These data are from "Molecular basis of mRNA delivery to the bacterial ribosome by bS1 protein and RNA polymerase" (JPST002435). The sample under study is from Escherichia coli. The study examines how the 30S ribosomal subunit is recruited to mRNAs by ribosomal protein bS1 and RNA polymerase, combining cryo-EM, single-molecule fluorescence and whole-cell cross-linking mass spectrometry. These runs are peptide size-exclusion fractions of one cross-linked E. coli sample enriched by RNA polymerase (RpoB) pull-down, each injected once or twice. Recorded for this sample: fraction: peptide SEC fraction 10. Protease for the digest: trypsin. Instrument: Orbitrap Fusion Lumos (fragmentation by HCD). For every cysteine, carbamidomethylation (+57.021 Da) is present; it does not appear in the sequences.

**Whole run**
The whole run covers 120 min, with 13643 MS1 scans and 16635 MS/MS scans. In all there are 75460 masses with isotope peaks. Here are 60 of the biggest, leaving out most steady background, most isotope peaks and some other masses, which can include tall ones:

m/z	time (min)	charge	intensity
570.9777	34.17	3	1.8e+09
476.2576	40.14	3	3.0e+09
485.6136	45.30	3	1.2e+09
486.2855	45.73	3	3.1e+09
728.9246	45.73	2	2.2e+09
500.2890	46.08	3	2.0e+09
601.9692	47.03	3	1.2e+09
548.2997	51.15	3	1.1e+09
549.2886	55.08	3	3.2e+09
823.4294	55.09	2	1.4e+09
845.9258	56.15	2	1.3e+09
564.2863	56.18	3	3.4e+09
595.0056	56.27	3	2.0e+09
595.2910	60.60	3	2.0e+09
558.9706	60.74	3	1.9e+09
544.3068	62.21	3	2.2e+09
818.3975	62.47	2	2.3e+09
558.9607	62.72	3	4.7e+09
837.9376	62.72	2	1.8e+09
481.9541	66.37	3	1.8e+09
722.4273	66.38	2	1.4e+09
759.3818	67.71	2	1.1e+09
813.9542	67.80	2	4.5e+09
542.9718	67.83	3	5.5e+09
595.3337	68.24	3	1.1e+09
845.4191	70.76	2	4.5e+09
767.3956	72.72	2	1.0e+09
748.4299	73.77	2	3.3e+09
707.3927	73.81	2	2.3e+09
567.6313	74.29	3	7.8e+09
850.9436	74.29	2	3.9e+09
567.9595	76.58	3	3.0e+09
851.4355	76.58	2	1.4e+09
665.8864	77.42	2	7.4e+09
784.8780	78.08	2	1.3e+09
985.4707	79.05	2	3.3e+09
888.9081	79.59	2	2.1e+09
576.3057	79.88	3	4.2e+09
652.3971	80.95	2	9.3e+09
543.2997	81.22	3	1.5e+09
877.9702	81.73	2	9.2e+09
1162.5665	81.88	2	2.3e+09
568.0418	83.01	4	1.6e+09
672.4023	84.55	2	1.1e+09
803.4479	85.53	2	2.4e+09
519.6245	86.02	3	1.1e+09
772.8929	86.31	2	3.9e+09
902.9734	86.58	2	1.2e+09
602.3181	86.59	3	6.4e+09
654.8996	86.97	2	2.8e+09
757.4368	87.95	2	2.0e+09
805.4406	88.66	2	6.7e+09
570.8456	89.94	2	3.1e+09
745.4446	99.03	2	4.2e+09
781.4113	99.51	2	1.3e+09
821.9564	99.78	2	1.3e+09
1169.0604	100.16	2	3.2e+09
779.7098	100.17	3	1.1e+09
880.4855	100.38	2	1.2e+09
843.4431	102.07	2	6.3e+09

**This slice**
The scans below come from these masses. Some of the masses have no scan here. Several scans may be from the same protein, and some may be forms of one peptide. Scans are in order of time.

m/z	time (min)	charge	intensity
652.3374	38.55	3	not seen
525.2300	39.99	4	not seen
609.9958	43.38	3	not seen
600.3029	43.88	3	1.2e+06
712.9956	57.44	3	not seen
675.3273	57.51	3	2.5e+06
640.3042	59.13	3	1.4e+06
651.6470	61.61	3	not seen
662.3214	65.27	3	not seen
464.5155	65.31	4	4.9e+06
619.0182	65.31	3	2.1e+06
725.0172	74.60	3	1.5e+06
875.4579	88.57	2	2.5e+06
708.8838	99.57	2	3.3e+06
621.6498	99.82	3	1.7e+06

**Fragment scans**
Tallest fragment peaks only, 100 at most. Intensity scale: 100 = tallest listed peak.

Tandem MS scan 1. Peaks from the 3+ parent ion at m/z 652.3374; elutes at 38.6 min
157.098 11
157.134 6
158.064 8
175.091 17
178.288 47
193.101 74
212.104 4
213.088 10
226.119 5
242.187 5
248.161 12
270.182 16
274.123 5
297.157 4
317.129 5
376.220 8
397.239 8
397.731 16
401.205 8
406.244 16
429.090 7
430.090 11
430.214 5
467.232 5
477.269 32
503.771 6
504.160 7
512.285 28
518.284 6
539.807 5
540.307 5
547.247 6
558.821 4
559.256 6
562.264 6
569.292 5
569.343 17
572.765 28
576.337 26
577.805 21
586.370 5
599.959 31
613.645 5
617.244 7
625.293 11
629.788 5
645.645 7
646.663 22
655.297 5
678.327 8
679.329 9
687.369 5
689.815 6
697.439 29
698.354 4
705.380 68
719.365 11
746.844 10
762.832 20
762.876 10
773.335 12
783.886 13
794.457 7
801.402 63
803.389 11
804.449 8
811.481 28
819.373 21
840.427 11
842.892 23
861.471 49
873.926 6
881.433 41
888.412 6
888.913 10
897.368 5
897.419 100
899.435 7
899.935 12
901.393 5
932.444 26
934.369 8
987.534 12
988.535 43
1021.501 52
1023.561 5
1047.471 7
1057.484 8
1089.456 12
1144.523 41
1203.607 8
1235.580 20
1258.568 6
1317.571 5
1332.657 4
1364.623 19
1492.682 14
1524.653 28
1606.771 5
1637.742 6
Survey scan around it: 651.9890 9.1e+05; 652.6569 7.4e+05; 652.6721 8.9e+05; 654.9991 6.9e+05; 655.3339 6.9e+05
Plausible peptides:
* RLVAEKNPDMPADELEK: 0.99
Source protein: Arginine--tRNA ligase (argS, Q8XCH2)
Identified fragments: 518.28: y4+ | 801.40: y7+ | 401.21: y7++ | 932.44: y8+ | 1047.47: y9+ | 1144.52: y10+ | 572.77: y10++ | 1258.57: y11+ | 629.79: y11++ | 569.34: b5+ | 697.44: b6+ | 811.48: b7+ | 406.24: b7++ | 1023.56: b9+ | 512.29: b9++ | 577.81: b10++ | 719.37: b13++ | 783.89: b14++ | 840.43: b15++ | 794.46: b7-NH3+ | 397.24: b7-H2O++ | 397.73: b7-NH3++ | 503.77: b9-NH3++ | 569.29: b10-NH3++ | 646.66: parent-NH3+++ | 655.30: int(PADELE)

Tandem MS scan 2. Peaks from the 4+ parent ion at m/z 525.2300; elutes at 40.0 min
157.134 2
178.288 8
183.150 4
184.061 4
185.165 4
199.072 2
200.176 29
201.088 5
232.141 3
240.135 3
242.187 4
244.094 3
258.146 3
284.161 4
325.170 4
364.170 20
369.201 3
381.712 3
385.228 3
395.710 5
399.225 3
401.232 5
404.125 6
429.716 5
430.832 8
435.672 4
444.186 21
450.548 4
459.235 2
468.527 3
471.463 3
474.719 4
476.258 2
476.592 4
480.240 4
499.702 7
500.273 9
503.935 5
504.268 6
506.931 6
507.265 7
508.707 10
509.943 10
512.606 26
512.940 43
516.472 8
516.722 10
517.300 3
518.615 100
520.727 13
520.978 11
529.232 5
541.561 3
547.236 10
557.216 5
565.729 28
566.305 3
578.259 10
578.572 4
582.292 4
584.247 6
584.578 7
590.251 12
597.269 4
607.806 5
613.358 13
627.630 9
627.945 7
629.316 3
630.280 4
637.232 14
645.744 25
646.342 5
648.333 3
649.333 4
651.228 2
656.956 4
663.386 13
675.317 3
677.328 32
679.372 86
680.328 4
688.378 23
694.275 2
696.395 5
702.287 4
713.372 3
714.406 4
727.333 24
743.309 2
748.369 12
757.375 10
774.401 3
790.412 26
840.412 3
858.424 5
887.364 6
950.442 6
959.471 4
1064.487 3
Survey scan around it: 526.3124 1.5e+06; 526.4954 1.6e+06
Plausible peptides:
* ESIEHVLCNECPTCHGR: 0.99
Source protein: Ribonuclease G (rng, P0A9J2)
Identified fragments: 232.14: y2+ | 369.20: y3+ | 529.23: y4+ | 630.28: y5+ | 727.33: y6+ | 364.17: y6++ | 887.36: y7+ | 444.19: y7++ | 508.71: y8++ | 565.73: y9++ | 645.74: y10++ | 430.83: y10+++ | 702.29: y11++ | 468.53: y11+++ | 547.24: y13+++ | 590.25: y14+++ | 627.95: y15+++ | 656.96: y16+++ | 435.67: y7-NH3++ | 499.70: y8-H2O++ | 557.22: y9-NH3++ | 637.23: y10-NH3++ | 743.31: y12-NH3++ | 199.07: b2-H2O+ | 578.26: b5-H2O+ | 677.33: b6-H2O+ | 790.41: b7-H2O+ | 395.71: b7-H2O++ | 950.44: b8-H2O+ | 1064.49: b9-H2O+ | 597.27: b10-H2O++ | 520.73: parent-H2O++++ | 520.98: parent-NH3++++ | 404.13: int(CNE)

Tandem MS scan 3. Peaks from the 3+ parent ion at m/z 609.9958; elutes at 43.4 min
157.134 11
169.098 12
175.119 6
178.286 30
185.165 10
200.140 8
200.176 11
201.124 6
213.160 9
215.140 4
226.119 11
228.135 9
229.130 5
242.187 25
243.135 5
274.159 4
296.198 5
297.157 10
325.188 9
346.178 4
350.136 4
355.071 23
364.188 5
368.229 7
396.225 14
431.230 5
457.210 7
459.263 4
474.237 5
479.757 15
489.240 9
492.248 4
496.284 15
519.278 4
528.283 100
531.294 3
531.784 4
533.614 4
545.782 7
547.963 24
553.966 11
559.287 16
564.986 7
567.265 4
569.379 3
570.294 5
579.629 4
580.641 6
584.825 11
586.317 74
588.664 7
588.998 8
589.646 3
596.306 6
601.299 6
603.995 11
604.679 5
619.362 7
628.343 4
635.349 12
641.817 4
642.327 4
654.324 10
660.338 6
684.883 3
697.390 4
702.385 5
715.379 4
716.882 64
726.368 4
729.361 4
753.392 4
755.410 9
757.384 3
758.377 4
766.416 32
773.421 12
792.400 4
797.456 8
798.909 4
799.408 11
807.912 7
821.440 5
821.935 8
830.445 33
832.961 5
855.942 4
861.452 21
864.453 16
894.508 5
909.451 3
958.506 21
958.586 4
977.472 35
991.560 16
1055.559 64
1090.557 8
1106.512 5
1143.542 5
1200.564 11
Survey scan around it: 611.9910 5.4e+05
Plausible peptides:
* APQVYTIPPPKE(+14.02)QM(+15.99)AK: 0.75
* APQVYTIPPPK(+14.02)EQM(+15.99)AK: 0.10
These differ only in where the modification sits.
Identified fragments (first sequence): 861.45: y7+ | 431.23: y7++ | 958.51: y8+ | 479.76: y8++ | 1055.56: y9+ | 528.28: y9++ | 584.83: y10++ | 635.35: y11++ | 716.88: y12++ | 766.42: y13++ | 830.45: y14++ | 553.97: y14+++ | 586.32: y15+++ | 169.10: b2+ | 297.16: b3+ | 396.23: b4+ | 559.29: b5+ | 660.34: b6+ | 773.42: b7+ | 200.14: y2-H2O+ | 201.12: y2-NH3+ | 797.46: y7-CH4SO+ | 894.51: y8-CH4SO+ | 991.56: y9-CH4SO+ | 496.28: y9-CH4SO++ | 519.28: y9-H2O++ | 684.88: y12-CH4SO++ | 821.44: y14-H2O++ | 821.94: y14-NH3++ | 642.33: b6-H2O+ | 755.41: b7-H2O+ | 368.23: a4+ | 531.29: a5+ | 588.66: parent-CH4SO+++ | 604.00: parent-H2O+++ | 215.14: int(TI) | 226.12: int(PQ) | 228.14: int(QV) | 325.19: int(PQV) | 346.18: int(VYT-H2O) | 364.19: int(VYT) | 492.25: int(QVYT) | 702.39: int(PQVYTI) | 589.00: parent-CH4SO+++ 13C

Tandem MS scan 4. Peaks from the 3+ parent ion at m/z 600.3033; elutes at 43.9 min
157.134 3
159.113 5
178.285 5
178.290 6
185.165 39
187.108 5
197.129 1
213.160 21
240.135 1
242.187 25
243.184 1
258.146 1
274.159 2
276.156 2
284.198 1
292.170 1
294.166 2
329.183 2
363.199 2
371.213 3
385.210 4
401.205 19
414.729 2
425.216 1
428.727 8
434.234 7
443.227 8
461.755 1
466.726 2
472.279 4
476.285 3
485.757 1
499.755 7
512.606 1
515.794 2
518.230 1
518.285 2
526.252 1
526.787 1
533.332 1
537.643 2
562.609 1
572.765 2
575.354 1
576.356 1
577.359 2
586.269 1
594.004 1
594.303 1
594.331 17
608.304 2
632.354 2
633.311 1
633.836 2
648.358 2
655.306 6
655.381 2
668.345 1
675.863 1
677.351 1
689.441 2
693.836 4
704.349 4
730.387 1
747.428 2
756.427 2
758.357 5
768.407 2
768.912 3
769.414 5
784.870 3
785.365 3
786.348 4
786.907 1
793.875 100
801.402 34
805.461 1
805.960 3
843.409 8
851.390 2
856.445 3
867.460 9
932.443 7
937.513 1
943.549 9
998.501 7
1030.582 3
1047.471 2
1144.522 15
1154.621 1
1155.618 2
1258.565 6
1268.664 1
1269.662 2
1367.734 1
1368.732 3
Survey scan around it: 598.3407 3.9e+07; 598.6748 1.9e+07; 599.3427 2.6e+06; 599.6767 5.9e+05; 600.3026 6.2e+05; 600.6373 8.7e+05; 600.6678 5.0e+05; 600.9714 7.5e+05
Relative to scan 1, this peptide measures about 156.10 Da lighter. Recurring here: that scan's y4+, y7+, y7++, y8+, y9+, y10+, y10++ and y11+. Moved by the same mass, divided by the ion's charge: scan 1's b7+ to 655.38 (b6+ here), b9+ to 867.46 (b8+ here), b9++ to 434.23 (b8++ here), b10++ to 499.76 (b9++ here).
Plausible peptides:
* LVAEKNPDMPADELEK: 0.99
Source protein: Arginine--tRNA ligase (argS, Q8XCH2)
Identified fragments: 276.16: y2+ | 518.29: y4+ | 633.31: y5+ | 704.35: y6+ | 801.40: y7+ | 401.21: y7++ | 932.44: y8+ | 466.73: y8++ | 1047.47: y9+ | 1144.52: y10+ | 572.77: y10++ | 1258.57: y11+ | 693.84: y12++ | 758.36: y13++ | 793.88: y14++ | 843.41: y15++ | 562.61: y15+++ | 213.16: b2+ | 284.20: b3+ | 655.38: b6+ | 867.46: b8+ | 434.23: b8++ | 998.50: b9+ | 499.76: b9++ | 258.15: y2-H2O+ | 784.87: y14-H2O++ | 785.37: y14-NH3++ | 185.17: a2+ | 594.30: parent-H2O+++ | 329.18: int(AEK) | 443.23: int(AEKN) | 526.25: int(PADEL)

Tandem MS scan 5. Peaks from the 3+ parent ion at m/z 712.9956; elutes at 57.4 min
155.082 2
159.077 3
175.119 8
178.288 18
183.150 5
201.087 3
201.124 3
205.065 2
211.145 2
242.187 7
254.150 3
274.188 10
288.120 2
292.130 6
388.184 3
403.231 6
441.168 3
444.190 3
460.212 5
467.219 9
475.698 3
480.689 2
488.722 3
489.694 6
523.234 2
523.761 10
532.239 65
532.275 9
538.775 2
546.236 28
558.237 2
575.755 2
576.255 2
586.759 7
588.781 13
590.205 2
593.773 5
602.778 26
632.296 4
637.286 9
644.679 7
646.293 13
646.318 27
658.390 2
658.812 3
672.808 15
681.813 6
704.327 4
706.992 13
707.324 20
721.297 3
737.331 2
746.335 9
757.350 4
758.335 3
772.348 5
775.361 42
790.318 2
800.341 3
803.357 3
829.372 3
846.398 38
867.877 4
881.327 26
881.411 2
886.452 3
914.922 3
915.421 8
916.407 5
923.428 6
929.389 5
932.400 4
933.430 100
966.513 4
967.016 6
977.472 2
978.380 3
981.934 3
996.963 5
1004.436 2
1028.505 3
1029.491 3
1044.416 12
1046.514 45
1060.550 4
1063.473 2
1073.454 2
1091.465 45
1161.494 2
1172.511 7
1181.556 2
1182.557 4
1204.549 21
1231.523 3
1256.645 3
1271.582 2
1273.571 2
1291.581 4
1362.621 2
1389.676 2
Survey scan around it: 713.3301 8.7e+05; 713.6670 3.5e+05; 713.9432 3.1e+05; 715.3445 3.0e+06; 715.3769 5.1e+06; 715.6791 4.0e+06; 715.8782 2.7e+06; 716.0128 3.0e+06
Plausible peptides:
* SGFYEHCPILSAENEEVR: 0.99
Source protein: Arginine--tRNA ligase (argS, Q8XCH2)
Identified fragments: 175.12: y1+ | 274.19: y2+ | 403.23: y3+ | 532.28: y4+ | 646.32: y5+ | 775.36: y6+ | 388.18: y6++ | 846.40: y7+ | 933.43: y8+ | 467.22: y8++ | 1046.51: y9+ | 523.76: y9++ | 1256.65: y11+ | 923.43: y15++ | 996.96: y16++ | 292.13: b3+ | 721.30: b6+ | 881.33: b7+ | 441.17: b7++ | 978.38: b8+ | 489.69: b8++ | 1091.47: b9+ | 546.24: b9++ | 1204.55: b10+ | 602.78: b10++ | 1291.58: b11+ | 646.29: b11++ | 1362.62: b12+ | 681.81: b12++ | 746.34: b13++ | 803.36: b14++ | 867.88: b15++ | 932.40: b16++ | 981.93: b17++ | 757.35: y6-H2O+ | 758.34: y6-NH3+ | 829.37: y7-NH3+ | 915.42: y8-H2O+ | 916.41: y8-NH3+ | 1028.51: y9-H2O+ | 1029.49: y9-NH3+ | 914.92: y15-NH3++ | 480.69: b8-H2O++ | 1073.45: b9-H2O+ | 593.77: b10-H2O++ | 1273.57: b11-H2O+ | 637.29: b11-H2O++ | 672.81: b12-H2O++ | 737.33: b13-H2O++ | 1063.47: a9+ | 706.99: parent-H2O+++ | 707.32: parent-NH3+++ | 159.08: int(SA) | 183.15: int(PI-CO) | 201.09: int(AE) | 201.12: int(LS) | 211.15: int(PI) | 288.12: int(SAE) | 590.21: int(YEHC)

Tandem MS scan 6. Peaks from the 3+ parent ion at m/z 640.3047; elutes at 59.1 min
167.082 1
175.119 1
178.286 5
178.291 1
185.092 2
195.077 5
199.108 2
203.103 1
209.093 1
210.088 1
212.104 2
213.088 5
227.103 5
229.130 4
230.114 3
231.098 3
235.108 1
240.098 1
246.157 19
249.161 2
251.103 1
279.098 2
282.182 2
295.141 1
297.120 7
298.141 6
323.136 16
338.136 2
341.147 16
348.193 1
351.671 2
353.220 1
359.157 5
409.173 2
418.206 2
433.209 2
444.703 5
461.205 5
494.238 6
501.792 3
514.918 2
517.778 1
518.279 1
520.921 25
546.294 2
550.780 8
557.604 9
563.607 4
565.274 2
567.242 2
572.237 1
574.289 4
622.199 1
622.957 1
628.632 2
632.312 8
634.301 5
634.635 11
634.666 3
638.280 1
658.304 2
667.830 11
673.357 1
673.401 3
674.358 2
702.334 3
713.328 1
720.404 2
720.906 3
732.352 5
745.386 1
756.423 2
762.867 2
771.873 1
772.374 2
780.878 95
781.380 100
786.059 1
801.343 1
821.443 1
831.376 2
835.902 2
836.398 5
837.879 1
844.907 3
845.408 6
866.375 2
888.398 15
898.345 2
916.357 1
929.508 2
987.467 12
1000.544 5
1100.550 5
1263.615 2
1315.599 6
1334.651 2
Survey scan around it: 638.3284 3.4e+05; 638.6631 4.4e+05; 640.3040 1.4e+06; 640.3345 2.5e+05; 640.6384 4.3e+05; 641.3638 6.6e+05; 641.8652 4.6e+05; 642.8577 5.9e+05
Plausible peptides:
* ETQPEAYIVGEHFGDAR: 0.99
Source protein: Maltodextrin glucosidase (malZ, P21517)
Identified fragments: 175.12: y1+ | 246.16: y2+ | 418.21: y4+ | 565.27: y5+ | 702.33: y6+ | 351.67: y6++ | 831.38: y7+ | 888.40: y8+ | 444.70: y8++ | 987.47: y9+ | 494.24: y9++ | 1100.55: y10+ | 550.78: y10++ | 1263.62: y11+ | 632.31: y11++ | 1334.65: y12+ | 667.83: y12++ | 732.35: y13++ | 780.88: y14++ | 520.92: y14+++ | 844.91: y15++ | 563.61: y15+++ | 231.10: b2+ | 359.16: b3+ | 229.13: y2-NH3+ | 771.87: y14-H2O++ | 835.90: y15-H2O++ | 836.40: y15-NH3++ | 213.09: b2-H2O+ | 341.15: b3-H2O+ | 567.24: b5-H2O+ | 638.28: b6-H2O+ | 801.34: b7-H2O+ | 203.10: a2+ | 634.30: parent-H2O+++ | 634.64: parent-NH3+++ | 199.11: int(PE-CO) | 209.09: int(PE-H2O) | 212.10: int(TQ-H2O) | 227.10: int(PE) | 230.11: int(TQ) | 235.11: int(AY) | 298.14: int(PEA) | 348.19: int(AYI) | 461.21: int(PEAY) | 574.29: int(PEAYI) | 673.36: int(PEAYIV) | 772.37: y14-H2O++ 13C | 781.38: y14++ 13C | 845.41: y15++ 13C

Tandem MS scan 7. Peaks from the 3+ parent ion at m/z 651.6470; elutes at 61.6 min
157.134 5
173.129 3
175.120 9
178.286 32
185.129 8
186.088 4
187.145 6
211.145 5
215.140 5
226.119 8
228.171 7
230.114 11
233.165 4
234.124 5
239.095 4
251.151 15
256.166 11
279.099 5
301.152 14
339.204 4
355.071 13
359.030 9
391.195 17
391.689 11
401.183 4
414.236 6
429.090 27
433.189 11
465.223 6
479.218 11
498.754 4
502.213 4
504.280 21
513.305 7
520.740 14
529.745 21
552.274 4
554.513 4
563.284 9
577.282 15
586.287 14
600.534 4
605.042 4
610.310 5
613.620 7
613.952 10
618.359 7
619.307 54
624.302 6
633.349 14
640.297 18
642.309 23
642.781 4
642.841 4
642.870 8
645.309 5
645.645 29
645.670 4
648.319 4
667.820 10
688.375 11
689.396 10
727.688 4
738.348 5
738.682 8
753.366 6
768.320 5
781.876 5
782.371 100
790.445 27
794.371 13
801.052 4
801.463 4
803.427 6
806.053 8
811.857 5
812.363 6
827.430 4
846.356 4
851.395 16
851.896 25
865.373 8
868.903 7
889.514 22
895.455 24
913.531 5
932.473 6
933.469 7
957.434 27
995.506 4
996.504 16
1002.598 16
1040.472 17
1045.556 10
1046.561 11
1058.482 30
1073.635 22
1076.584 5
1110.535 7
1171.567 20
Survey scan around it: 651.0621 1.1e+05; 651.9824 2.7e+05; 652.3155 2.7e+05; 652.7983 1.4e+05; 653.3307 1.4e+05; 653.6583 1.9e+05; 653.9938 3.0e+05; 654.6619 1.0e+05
Plausible peptides:
* LKDGED(-18.01)PGYTLYDLSER: 0.40
* LKDGE(-18.01)DPGYTLYDLSER: 0.35
* LKD(-18.01)GEDPGYTLYDLSER: 0.10
These differ only in where the modification sits.
Source protein: Glutamate decarboxylase beta (gadB, P69911) (or a close relative)
Identified fragments (first sequence): 175.12: y1+ | 391.20: y3+ | 504.28: y4+ | 619.31: y5+ | 782.37: y6+ | 391.69: y6++ | 895.46: y7+ | 996.50: y8+ | 498.75: y8++ | 613.95: y16+++ | 414.24: b4+ | 640.30: b6+ | 794.37: b8+ | 957.43: b9+ | 479.22: b9++ | 1058.48: b10+ | 529.75: b10++ | 1171.57: b11+ | 586.29: b11++ | 667.82: b12++ | 781.88: b14++ | 301.15: y5-H2O++ | 648.32: y11-H2O++ | 339.20: b3-H2O+ | 1040.47: b10-H2O+ | 520.74: b10-H2O++ | 577.28: b11-H2O++ | 645.65: parent-H2O+++ | 187.15: int(TL-CO) | 215.14: int(TL) | 279.10: int(YD)

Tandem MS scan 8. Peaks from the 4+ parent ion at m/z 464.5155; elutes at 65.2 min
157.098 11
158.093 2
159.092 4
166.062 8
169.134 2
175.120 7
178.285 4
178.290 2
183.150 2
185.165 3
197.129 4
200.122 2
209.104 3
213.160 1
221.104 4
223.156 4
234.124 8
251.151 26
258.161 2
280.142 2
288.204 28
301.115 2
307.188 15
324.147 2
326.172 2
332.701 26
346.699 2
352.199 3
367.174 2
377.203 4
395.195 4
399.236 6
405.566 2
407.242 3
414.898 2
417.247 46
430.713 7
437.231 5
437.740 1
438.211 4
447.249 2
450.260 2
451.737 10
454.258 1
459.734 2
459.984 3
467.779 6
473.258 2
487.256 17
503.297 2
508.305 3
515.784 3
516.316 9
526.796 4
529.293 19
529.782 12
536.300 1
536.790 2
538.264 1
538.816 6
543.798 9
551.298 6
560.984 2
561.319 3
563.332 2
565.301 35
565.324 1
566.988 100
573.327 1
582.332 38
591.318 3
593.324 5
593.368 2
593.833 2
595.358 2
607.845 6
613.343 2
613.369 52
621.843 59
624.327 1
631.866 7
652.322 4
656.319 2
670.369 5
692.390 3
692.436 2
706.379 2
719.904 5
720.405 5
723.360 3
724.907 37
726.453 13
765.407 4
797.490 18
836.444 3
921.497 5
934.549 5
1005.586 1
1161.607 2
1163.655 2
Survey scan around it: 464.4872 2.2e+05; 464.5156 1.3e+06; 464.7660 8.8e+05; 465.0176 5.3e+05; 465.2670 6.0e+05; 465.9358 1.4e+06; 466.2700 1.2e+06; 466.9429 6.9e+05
Plausible peptides:
* GVIHWVSAAHALPVEIR: 0.99
Source protein: Glutamine--tRNA ligase (glnS, P00962)
Identified fragments: 175.12: y1+ | 288.20: y2+ | 417.25: y3+ | 516.32: y4+ | 613.37: y5+ | 307.19: y5++ | 726.45: y6+ | 797.49: y7+ | 934.55: y8+ | 467.78: y8++ | 1005.59: y9+ | 503.30: y9++ | 538.82: y10++ | 1163.66: y11+ | 582.33: y11++ | 631.87: y12++ | 724.91: y13++ | 529.29: y14+++ | 566.99: y15+++ | 450.26: y16++++ | 157.10: b2+ | 407.24: b4+ | 593.32: b5+ | 692.39: b6+ | 346.70: b6++ | 921.50: b9+ | 529.78: b10++ | 565.30: b11++ | 377.20: b11+++ | 621.84: b12++ | 414.90: b12+++ | 670.37: b13++ | 447.25: b13+++ | 719.90: b14++ | 560.98: b16+++ | 158.09: y1-NH3+ | 399.24: y3-H2O+ | 200.12: y3-H2O++ | 595.36: y5-H2O+ | 573.33: y11-H2O++ | 565.32: a5+ | 169.13: int(PV-CO) | 185.17: int(VI-CO) | 197.13: int(PV) | 209.10: int(AH) | 213.16: int(VI) | 223.16: int(IH-CO) | 251.15: int(IH) | 280.14: int(AAH) | 324.15: int(HW) | 326.17: int(PVE) | 367.17: int(SAAH) | 437.23: int(IHW) | 536.30: int(VIHW) | 159.09: Imm-W | 561.32: b16+++ 13C | 720.41: b14++ 13C

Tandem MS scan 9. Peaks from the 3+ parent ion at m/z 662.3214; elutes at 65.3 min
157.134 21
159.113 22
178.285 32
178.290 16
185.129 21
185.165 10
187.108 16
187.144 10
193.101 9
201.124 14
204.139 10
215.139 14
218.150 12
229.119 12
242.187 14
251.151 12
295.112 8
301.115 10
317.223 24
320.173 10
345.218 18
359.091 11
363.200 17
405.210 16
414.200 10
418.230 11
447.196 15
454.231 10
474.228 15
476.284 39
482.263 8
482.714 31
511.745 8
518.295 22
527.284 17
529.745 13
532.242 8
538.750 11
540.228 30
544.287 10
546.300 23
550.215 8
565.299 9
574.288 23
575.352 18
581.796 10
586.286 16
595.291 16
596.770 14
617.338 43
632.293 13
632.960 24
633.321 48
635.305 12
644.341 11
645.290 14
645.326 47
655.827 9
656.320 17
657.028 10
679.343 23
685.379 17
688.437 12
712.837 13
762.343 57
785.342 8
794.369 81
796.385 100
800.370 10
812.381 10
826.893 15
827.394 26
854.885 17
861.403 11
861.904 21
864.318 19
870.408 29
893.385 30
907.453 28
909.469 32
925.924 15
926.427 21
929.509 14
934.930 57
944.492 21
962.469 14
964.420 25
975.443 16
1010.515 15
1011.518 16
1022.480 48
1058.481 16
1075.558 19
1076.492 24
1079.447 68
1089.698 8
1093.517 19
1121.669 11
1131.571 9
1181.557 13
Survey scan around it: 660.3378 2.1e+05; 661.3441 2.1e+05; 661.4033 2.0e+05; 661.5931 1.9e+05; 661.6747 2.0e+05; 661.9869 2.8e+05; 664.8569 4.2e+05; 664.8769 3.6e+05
Plausible peptides:
* LKDGEDPGYTLYDLSE(+14.02)R: 0.85
Source protein: Glutamate decarboxylase beta (gadB, P69911) (or a close relative)
Identified fragments: 405.21: y3+ | 518.30: y4+ | 633.32: y5+ | 796.39: y6+ | 909.47: y7+ | 1010.52: y8+ | 242.19: b2+ | 812.38: b8+ | 975.44: b9+ | 1076.49: b10+ | 538.75: b10++ | 595.29: b11++ | 712.84: y12-H2O++ | 794.37: b8-H2O+ | 1058.48: b10-H2O+ | 529.75: b10-H2O++ | 586.29: b11-H2O++ | 656.32: parent-H2O+++ | 1011.52: y8+ 13C

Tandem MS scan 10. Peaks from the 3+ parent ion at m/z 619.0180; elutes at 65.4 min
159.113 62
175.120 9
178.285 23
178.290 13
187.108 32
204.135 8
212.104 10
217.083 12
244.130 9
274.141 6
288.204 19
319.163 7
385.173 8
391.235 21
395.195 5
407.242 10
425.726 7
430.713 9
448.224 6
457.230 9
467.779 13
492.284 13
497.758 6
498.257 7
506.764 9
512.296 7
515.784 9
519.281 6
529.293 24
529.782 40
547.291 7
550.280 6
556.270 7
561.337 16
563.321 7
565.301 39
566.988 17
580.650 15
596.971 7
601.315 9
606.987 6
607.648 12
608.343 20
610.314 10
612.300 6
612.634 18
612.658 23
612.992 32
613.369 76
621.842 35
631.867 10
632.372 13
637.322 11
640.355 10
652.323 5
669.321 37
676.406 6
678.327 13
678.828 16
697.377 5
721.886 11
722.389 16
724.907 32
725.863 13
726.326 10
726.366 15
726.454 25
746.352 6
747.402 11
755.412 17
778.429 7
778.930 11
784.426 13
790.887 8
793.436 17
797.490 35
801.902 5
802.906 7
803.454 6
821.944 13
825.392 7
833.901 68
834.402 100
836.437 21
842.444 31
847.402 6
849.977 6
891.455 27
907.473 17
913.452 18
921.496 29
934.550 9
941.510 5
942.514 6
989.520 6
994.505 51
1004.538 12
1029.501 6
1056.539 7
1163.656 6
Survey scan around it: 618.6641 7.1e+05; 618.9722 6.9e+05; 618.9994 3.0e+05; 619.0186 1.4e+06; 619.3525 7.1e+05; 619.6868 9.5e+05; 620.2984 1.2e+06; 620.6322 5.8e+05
The same neutral mass as scan 8, at another charge and at about the same time. Recurring here: scan 8's y7+, y8+, y8++, y11+, y12++, y13++, y14+++ and y15+++.
Plausible peptides:
* GVIHWVSAAHALPVEIR: 0.99
Source protein: Glutamine--tRNA ligase (glnS, P00962)
Identified fragments: 175.12: y1+ | 288.20: y2+ | 613.37: y5+ | 726.45: y6+ | 797.49: y7+ | 934.55: y8+ | 467.78: y8++ | 1163.66: y11+ | 631.87: y12++ | 724.91: y13++ | 793.44: y14++ | 529.29: y14+++ | 849.98: y15++ | 566.99: y15+++ | 407.24: b4+ | 921.50: b9+ | 529.78: b10++ | 565.30: b11++ | 621.84: b12++ | 784.43: b15++ | 632.37: y12++ 13C

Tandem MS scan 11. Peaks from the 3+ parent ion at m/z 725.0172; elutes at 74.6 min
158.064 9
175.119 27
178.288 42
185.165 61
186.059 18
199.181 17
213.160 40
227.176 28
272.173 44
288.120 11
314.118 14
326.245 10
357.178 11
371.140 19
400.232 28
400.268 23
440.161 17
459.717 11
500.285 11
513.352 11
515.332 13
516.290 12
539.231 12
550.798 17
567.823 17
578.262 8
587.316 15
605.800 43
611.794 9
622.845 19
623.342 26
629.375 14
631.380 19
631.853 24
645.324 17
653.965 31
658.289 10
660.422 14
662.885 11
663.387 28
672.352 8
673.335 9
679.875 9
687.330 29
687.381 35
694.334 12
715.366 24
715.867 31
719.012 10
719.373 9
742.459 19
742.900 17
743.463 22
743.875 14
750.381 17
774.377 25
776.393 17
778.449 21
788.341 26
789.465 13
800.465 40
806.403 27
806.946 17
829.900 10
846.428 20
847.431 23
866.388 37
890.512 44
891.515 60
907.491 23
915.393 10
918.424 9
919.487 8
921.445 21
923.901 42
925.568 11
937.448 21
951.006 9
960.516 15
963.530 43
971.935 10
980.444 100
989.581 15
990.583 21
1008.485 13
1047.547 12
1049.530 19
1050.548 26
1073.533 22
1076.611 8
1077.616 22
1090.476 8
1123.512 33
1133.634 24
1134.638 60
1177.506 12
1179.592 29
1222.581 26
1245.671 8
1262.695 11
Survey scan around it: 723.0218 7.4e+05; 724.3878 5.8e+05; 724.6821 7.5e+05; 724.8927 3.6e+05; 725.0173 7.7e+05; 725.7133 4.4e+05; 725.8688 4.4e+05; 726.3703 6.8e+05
Plausible peptides:
* LVLDGVFNHSGDSHAWFDR with an M+1 precursor: 0.99
Source protein: Maltodextrin glucosidase (malZ, P21517)
Identified fragments: 175.12: y1+ | 694.33: y5+ | 918.42: y7+ | 459.72: y7++ | 1090.48: y9+ | 1177.51: y10+ | 788.34: y13++ | 866.39: y15++ | 923.90: y16++ | 980.44: y17++ | 653.97: y17+++ | 213.16: b2+ | 326.25: b3+ | 915.39: y16-NH3++ | 971.94: y17-NH3++ | 185.17: a2+ | 719.01: parent-NH3+++

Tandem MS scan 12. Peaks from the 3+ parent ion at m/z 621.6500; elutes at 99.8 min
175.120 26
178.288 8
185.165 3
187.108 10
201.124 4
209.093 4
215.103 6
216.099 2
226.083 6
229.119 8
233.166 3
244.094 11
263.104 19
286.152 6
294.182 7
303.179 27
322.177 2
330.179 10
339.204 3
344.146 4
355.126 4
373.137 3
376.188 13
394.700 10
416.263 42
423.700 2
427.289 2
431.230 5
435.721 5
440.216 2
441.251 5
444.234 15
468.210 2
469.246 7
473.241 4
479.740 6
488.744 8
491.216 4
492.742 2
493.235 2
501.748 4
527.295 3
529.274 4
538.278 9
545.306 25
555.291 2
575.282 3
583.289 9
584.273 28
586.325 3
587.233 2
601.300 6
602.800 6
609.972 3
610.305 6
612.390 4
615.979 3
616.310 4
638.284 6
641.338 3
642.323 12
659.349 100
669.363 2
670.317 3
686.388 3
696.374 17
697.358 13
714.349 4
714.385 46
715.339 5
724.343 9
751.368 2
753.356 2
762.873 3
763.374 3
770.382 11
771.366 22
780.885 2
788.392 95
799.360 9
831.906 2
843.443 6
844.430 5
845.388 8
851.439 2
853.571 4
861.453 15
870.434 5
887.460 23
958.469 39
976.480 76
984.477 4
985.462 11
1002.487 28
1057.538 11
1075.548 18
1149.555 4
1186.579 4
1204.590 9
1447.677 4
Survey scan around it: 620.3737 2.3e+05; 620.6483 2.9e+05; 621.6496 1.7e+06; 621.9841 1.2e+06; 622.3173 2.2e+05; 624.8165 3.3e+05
Plausible peptides:
* QPIFDLFDVENEIQR: 0.99
Source protein: Ribonuclease G (rng, P0A9J2)
Identified fragments: 175.12: y1+ | 303.18: y2+ | 416.26: y3+ | 545.31: y4+ | 659.35: y5+ | 330.18: y5++ | 788.39: y6+ | 394.70: y6++ | 887.46: y7+ | 444.23: y7++ | 1002.49: y8+ | 501.75: y8++ | 1149.56: y9+ | 575.28: y9++ | 762.87: y12++ | 339.20: b3+ | 601.30: b5+ | 714.39: b6+ | 861.45: b7+ | 976.48: b8+ | 1075.55: b9+ | 1204.59: b10+ | 1447.68: b12+ | 286.15: y2-NH3+ | 527.30: y4-H2O+ | 641.34: y5-H2O+ | 642.32: y5-NH3+ | 770.38: y6-H2O+ | 771.37: y6-NH3+ | 870.43: y7-NH3+ | 435.72: y7-NH3++ | 984.48: y8-H2O+ | 985.46: y8-NH3+ | 492.74: y8-H2O++ | 493.24: y8-NH3++ | 209.09: b2-NH3+ | 322.18: b3-NH3+ | 469.25: b4-NH3+ | 583.29: b5-H2O+ | 584.27: b5-NH3+ | 696.37: b6-H2O+ | 697.36: b6-NH3+ | 843.44: b7-H2O+ | 844.43: b7-NH3+ | 958.47: b8-H2O+ | 1057.54: b9-H2O+ | 1186.58: b10-H2O+ | 686.39: a6+ | 615.98: parent-NH3+++ | 187.11: int(DV-CO) | 201.12: int(DL-CO) | 215.10: int(DV) | 216.10: int(EN-CO) | 226.08: int(EN-H2O) | 229.12: int(DL) | 244.09: int(EN) | 263.10: int(FD) | 344.15: int(DVE) | 355.13: int(ENE-H2O) | 373.14: int(ENE) | 376.19: int(IFD) | 473.24: int(PIFD) | 491.22: int(DLFD) | 586.33: int(PIFDL) | 616.31: parent-NH3+++ 13C | 763.37: y12++ 13C

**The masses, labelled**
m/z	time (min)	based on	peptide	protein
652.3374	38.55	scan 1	RLVAEKNPDMPADELEK	argS
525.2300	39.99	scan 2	ESIEHVLCNECPTCHGR	rng
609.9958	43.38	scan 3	APQVYTIPPPKE(+14.02)QM(+15.99)AK (site uncertain)	-
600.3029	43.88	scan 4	LVAEKNPDMPADELEK	argS
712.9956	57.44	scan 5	SGFYEHCPILSAENEEVR	argS
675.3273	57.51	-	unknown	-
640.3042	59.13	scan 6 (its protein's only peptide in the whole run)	ETQPEAYIVGEHFGDAR	malZ (rests on one peptide)
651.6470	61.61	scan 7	LKDGED(-18.01)PGYTLYDLSER (site uncertain)	gadB (or a close relative)
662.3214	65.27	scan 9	LKDGEDPGYTLYDLSE(+14.02)R	gadB (or a close relative)
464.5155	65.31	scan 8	GVIHWVSAAHALPVEIR	glnS
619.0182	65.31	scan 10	GVIHWVSAAHALPVEIR	glnS
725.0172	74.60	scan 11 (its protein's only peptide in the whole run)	LVLDGVFNHSGDSHAWFDR with an M+1 precursor	malZ (rests on one peptide)
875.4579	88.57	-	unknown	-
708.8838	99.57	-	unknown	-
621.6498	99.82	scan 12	QPIFDLFDVENEIQR	rng

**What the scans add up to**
- Scans 1, 4 and 5: 3 peptides of Arginine--tRNA ligase (argS, Q8XCH2). These scans cover residues 403-419 and 531-548 of its 577 residues.
- Scans 2 and 12: 2 peptides of Ribonuclease G (rng, P0A9J2). These scans cover residues 264-278 and 395-411 of its 489 residues.
- Scans 6 and 11: 2 peptides of Maltodextrin glucosidase (malZ, P21517). These scans cover residues 243-261 and 363-379 of its 604 residues.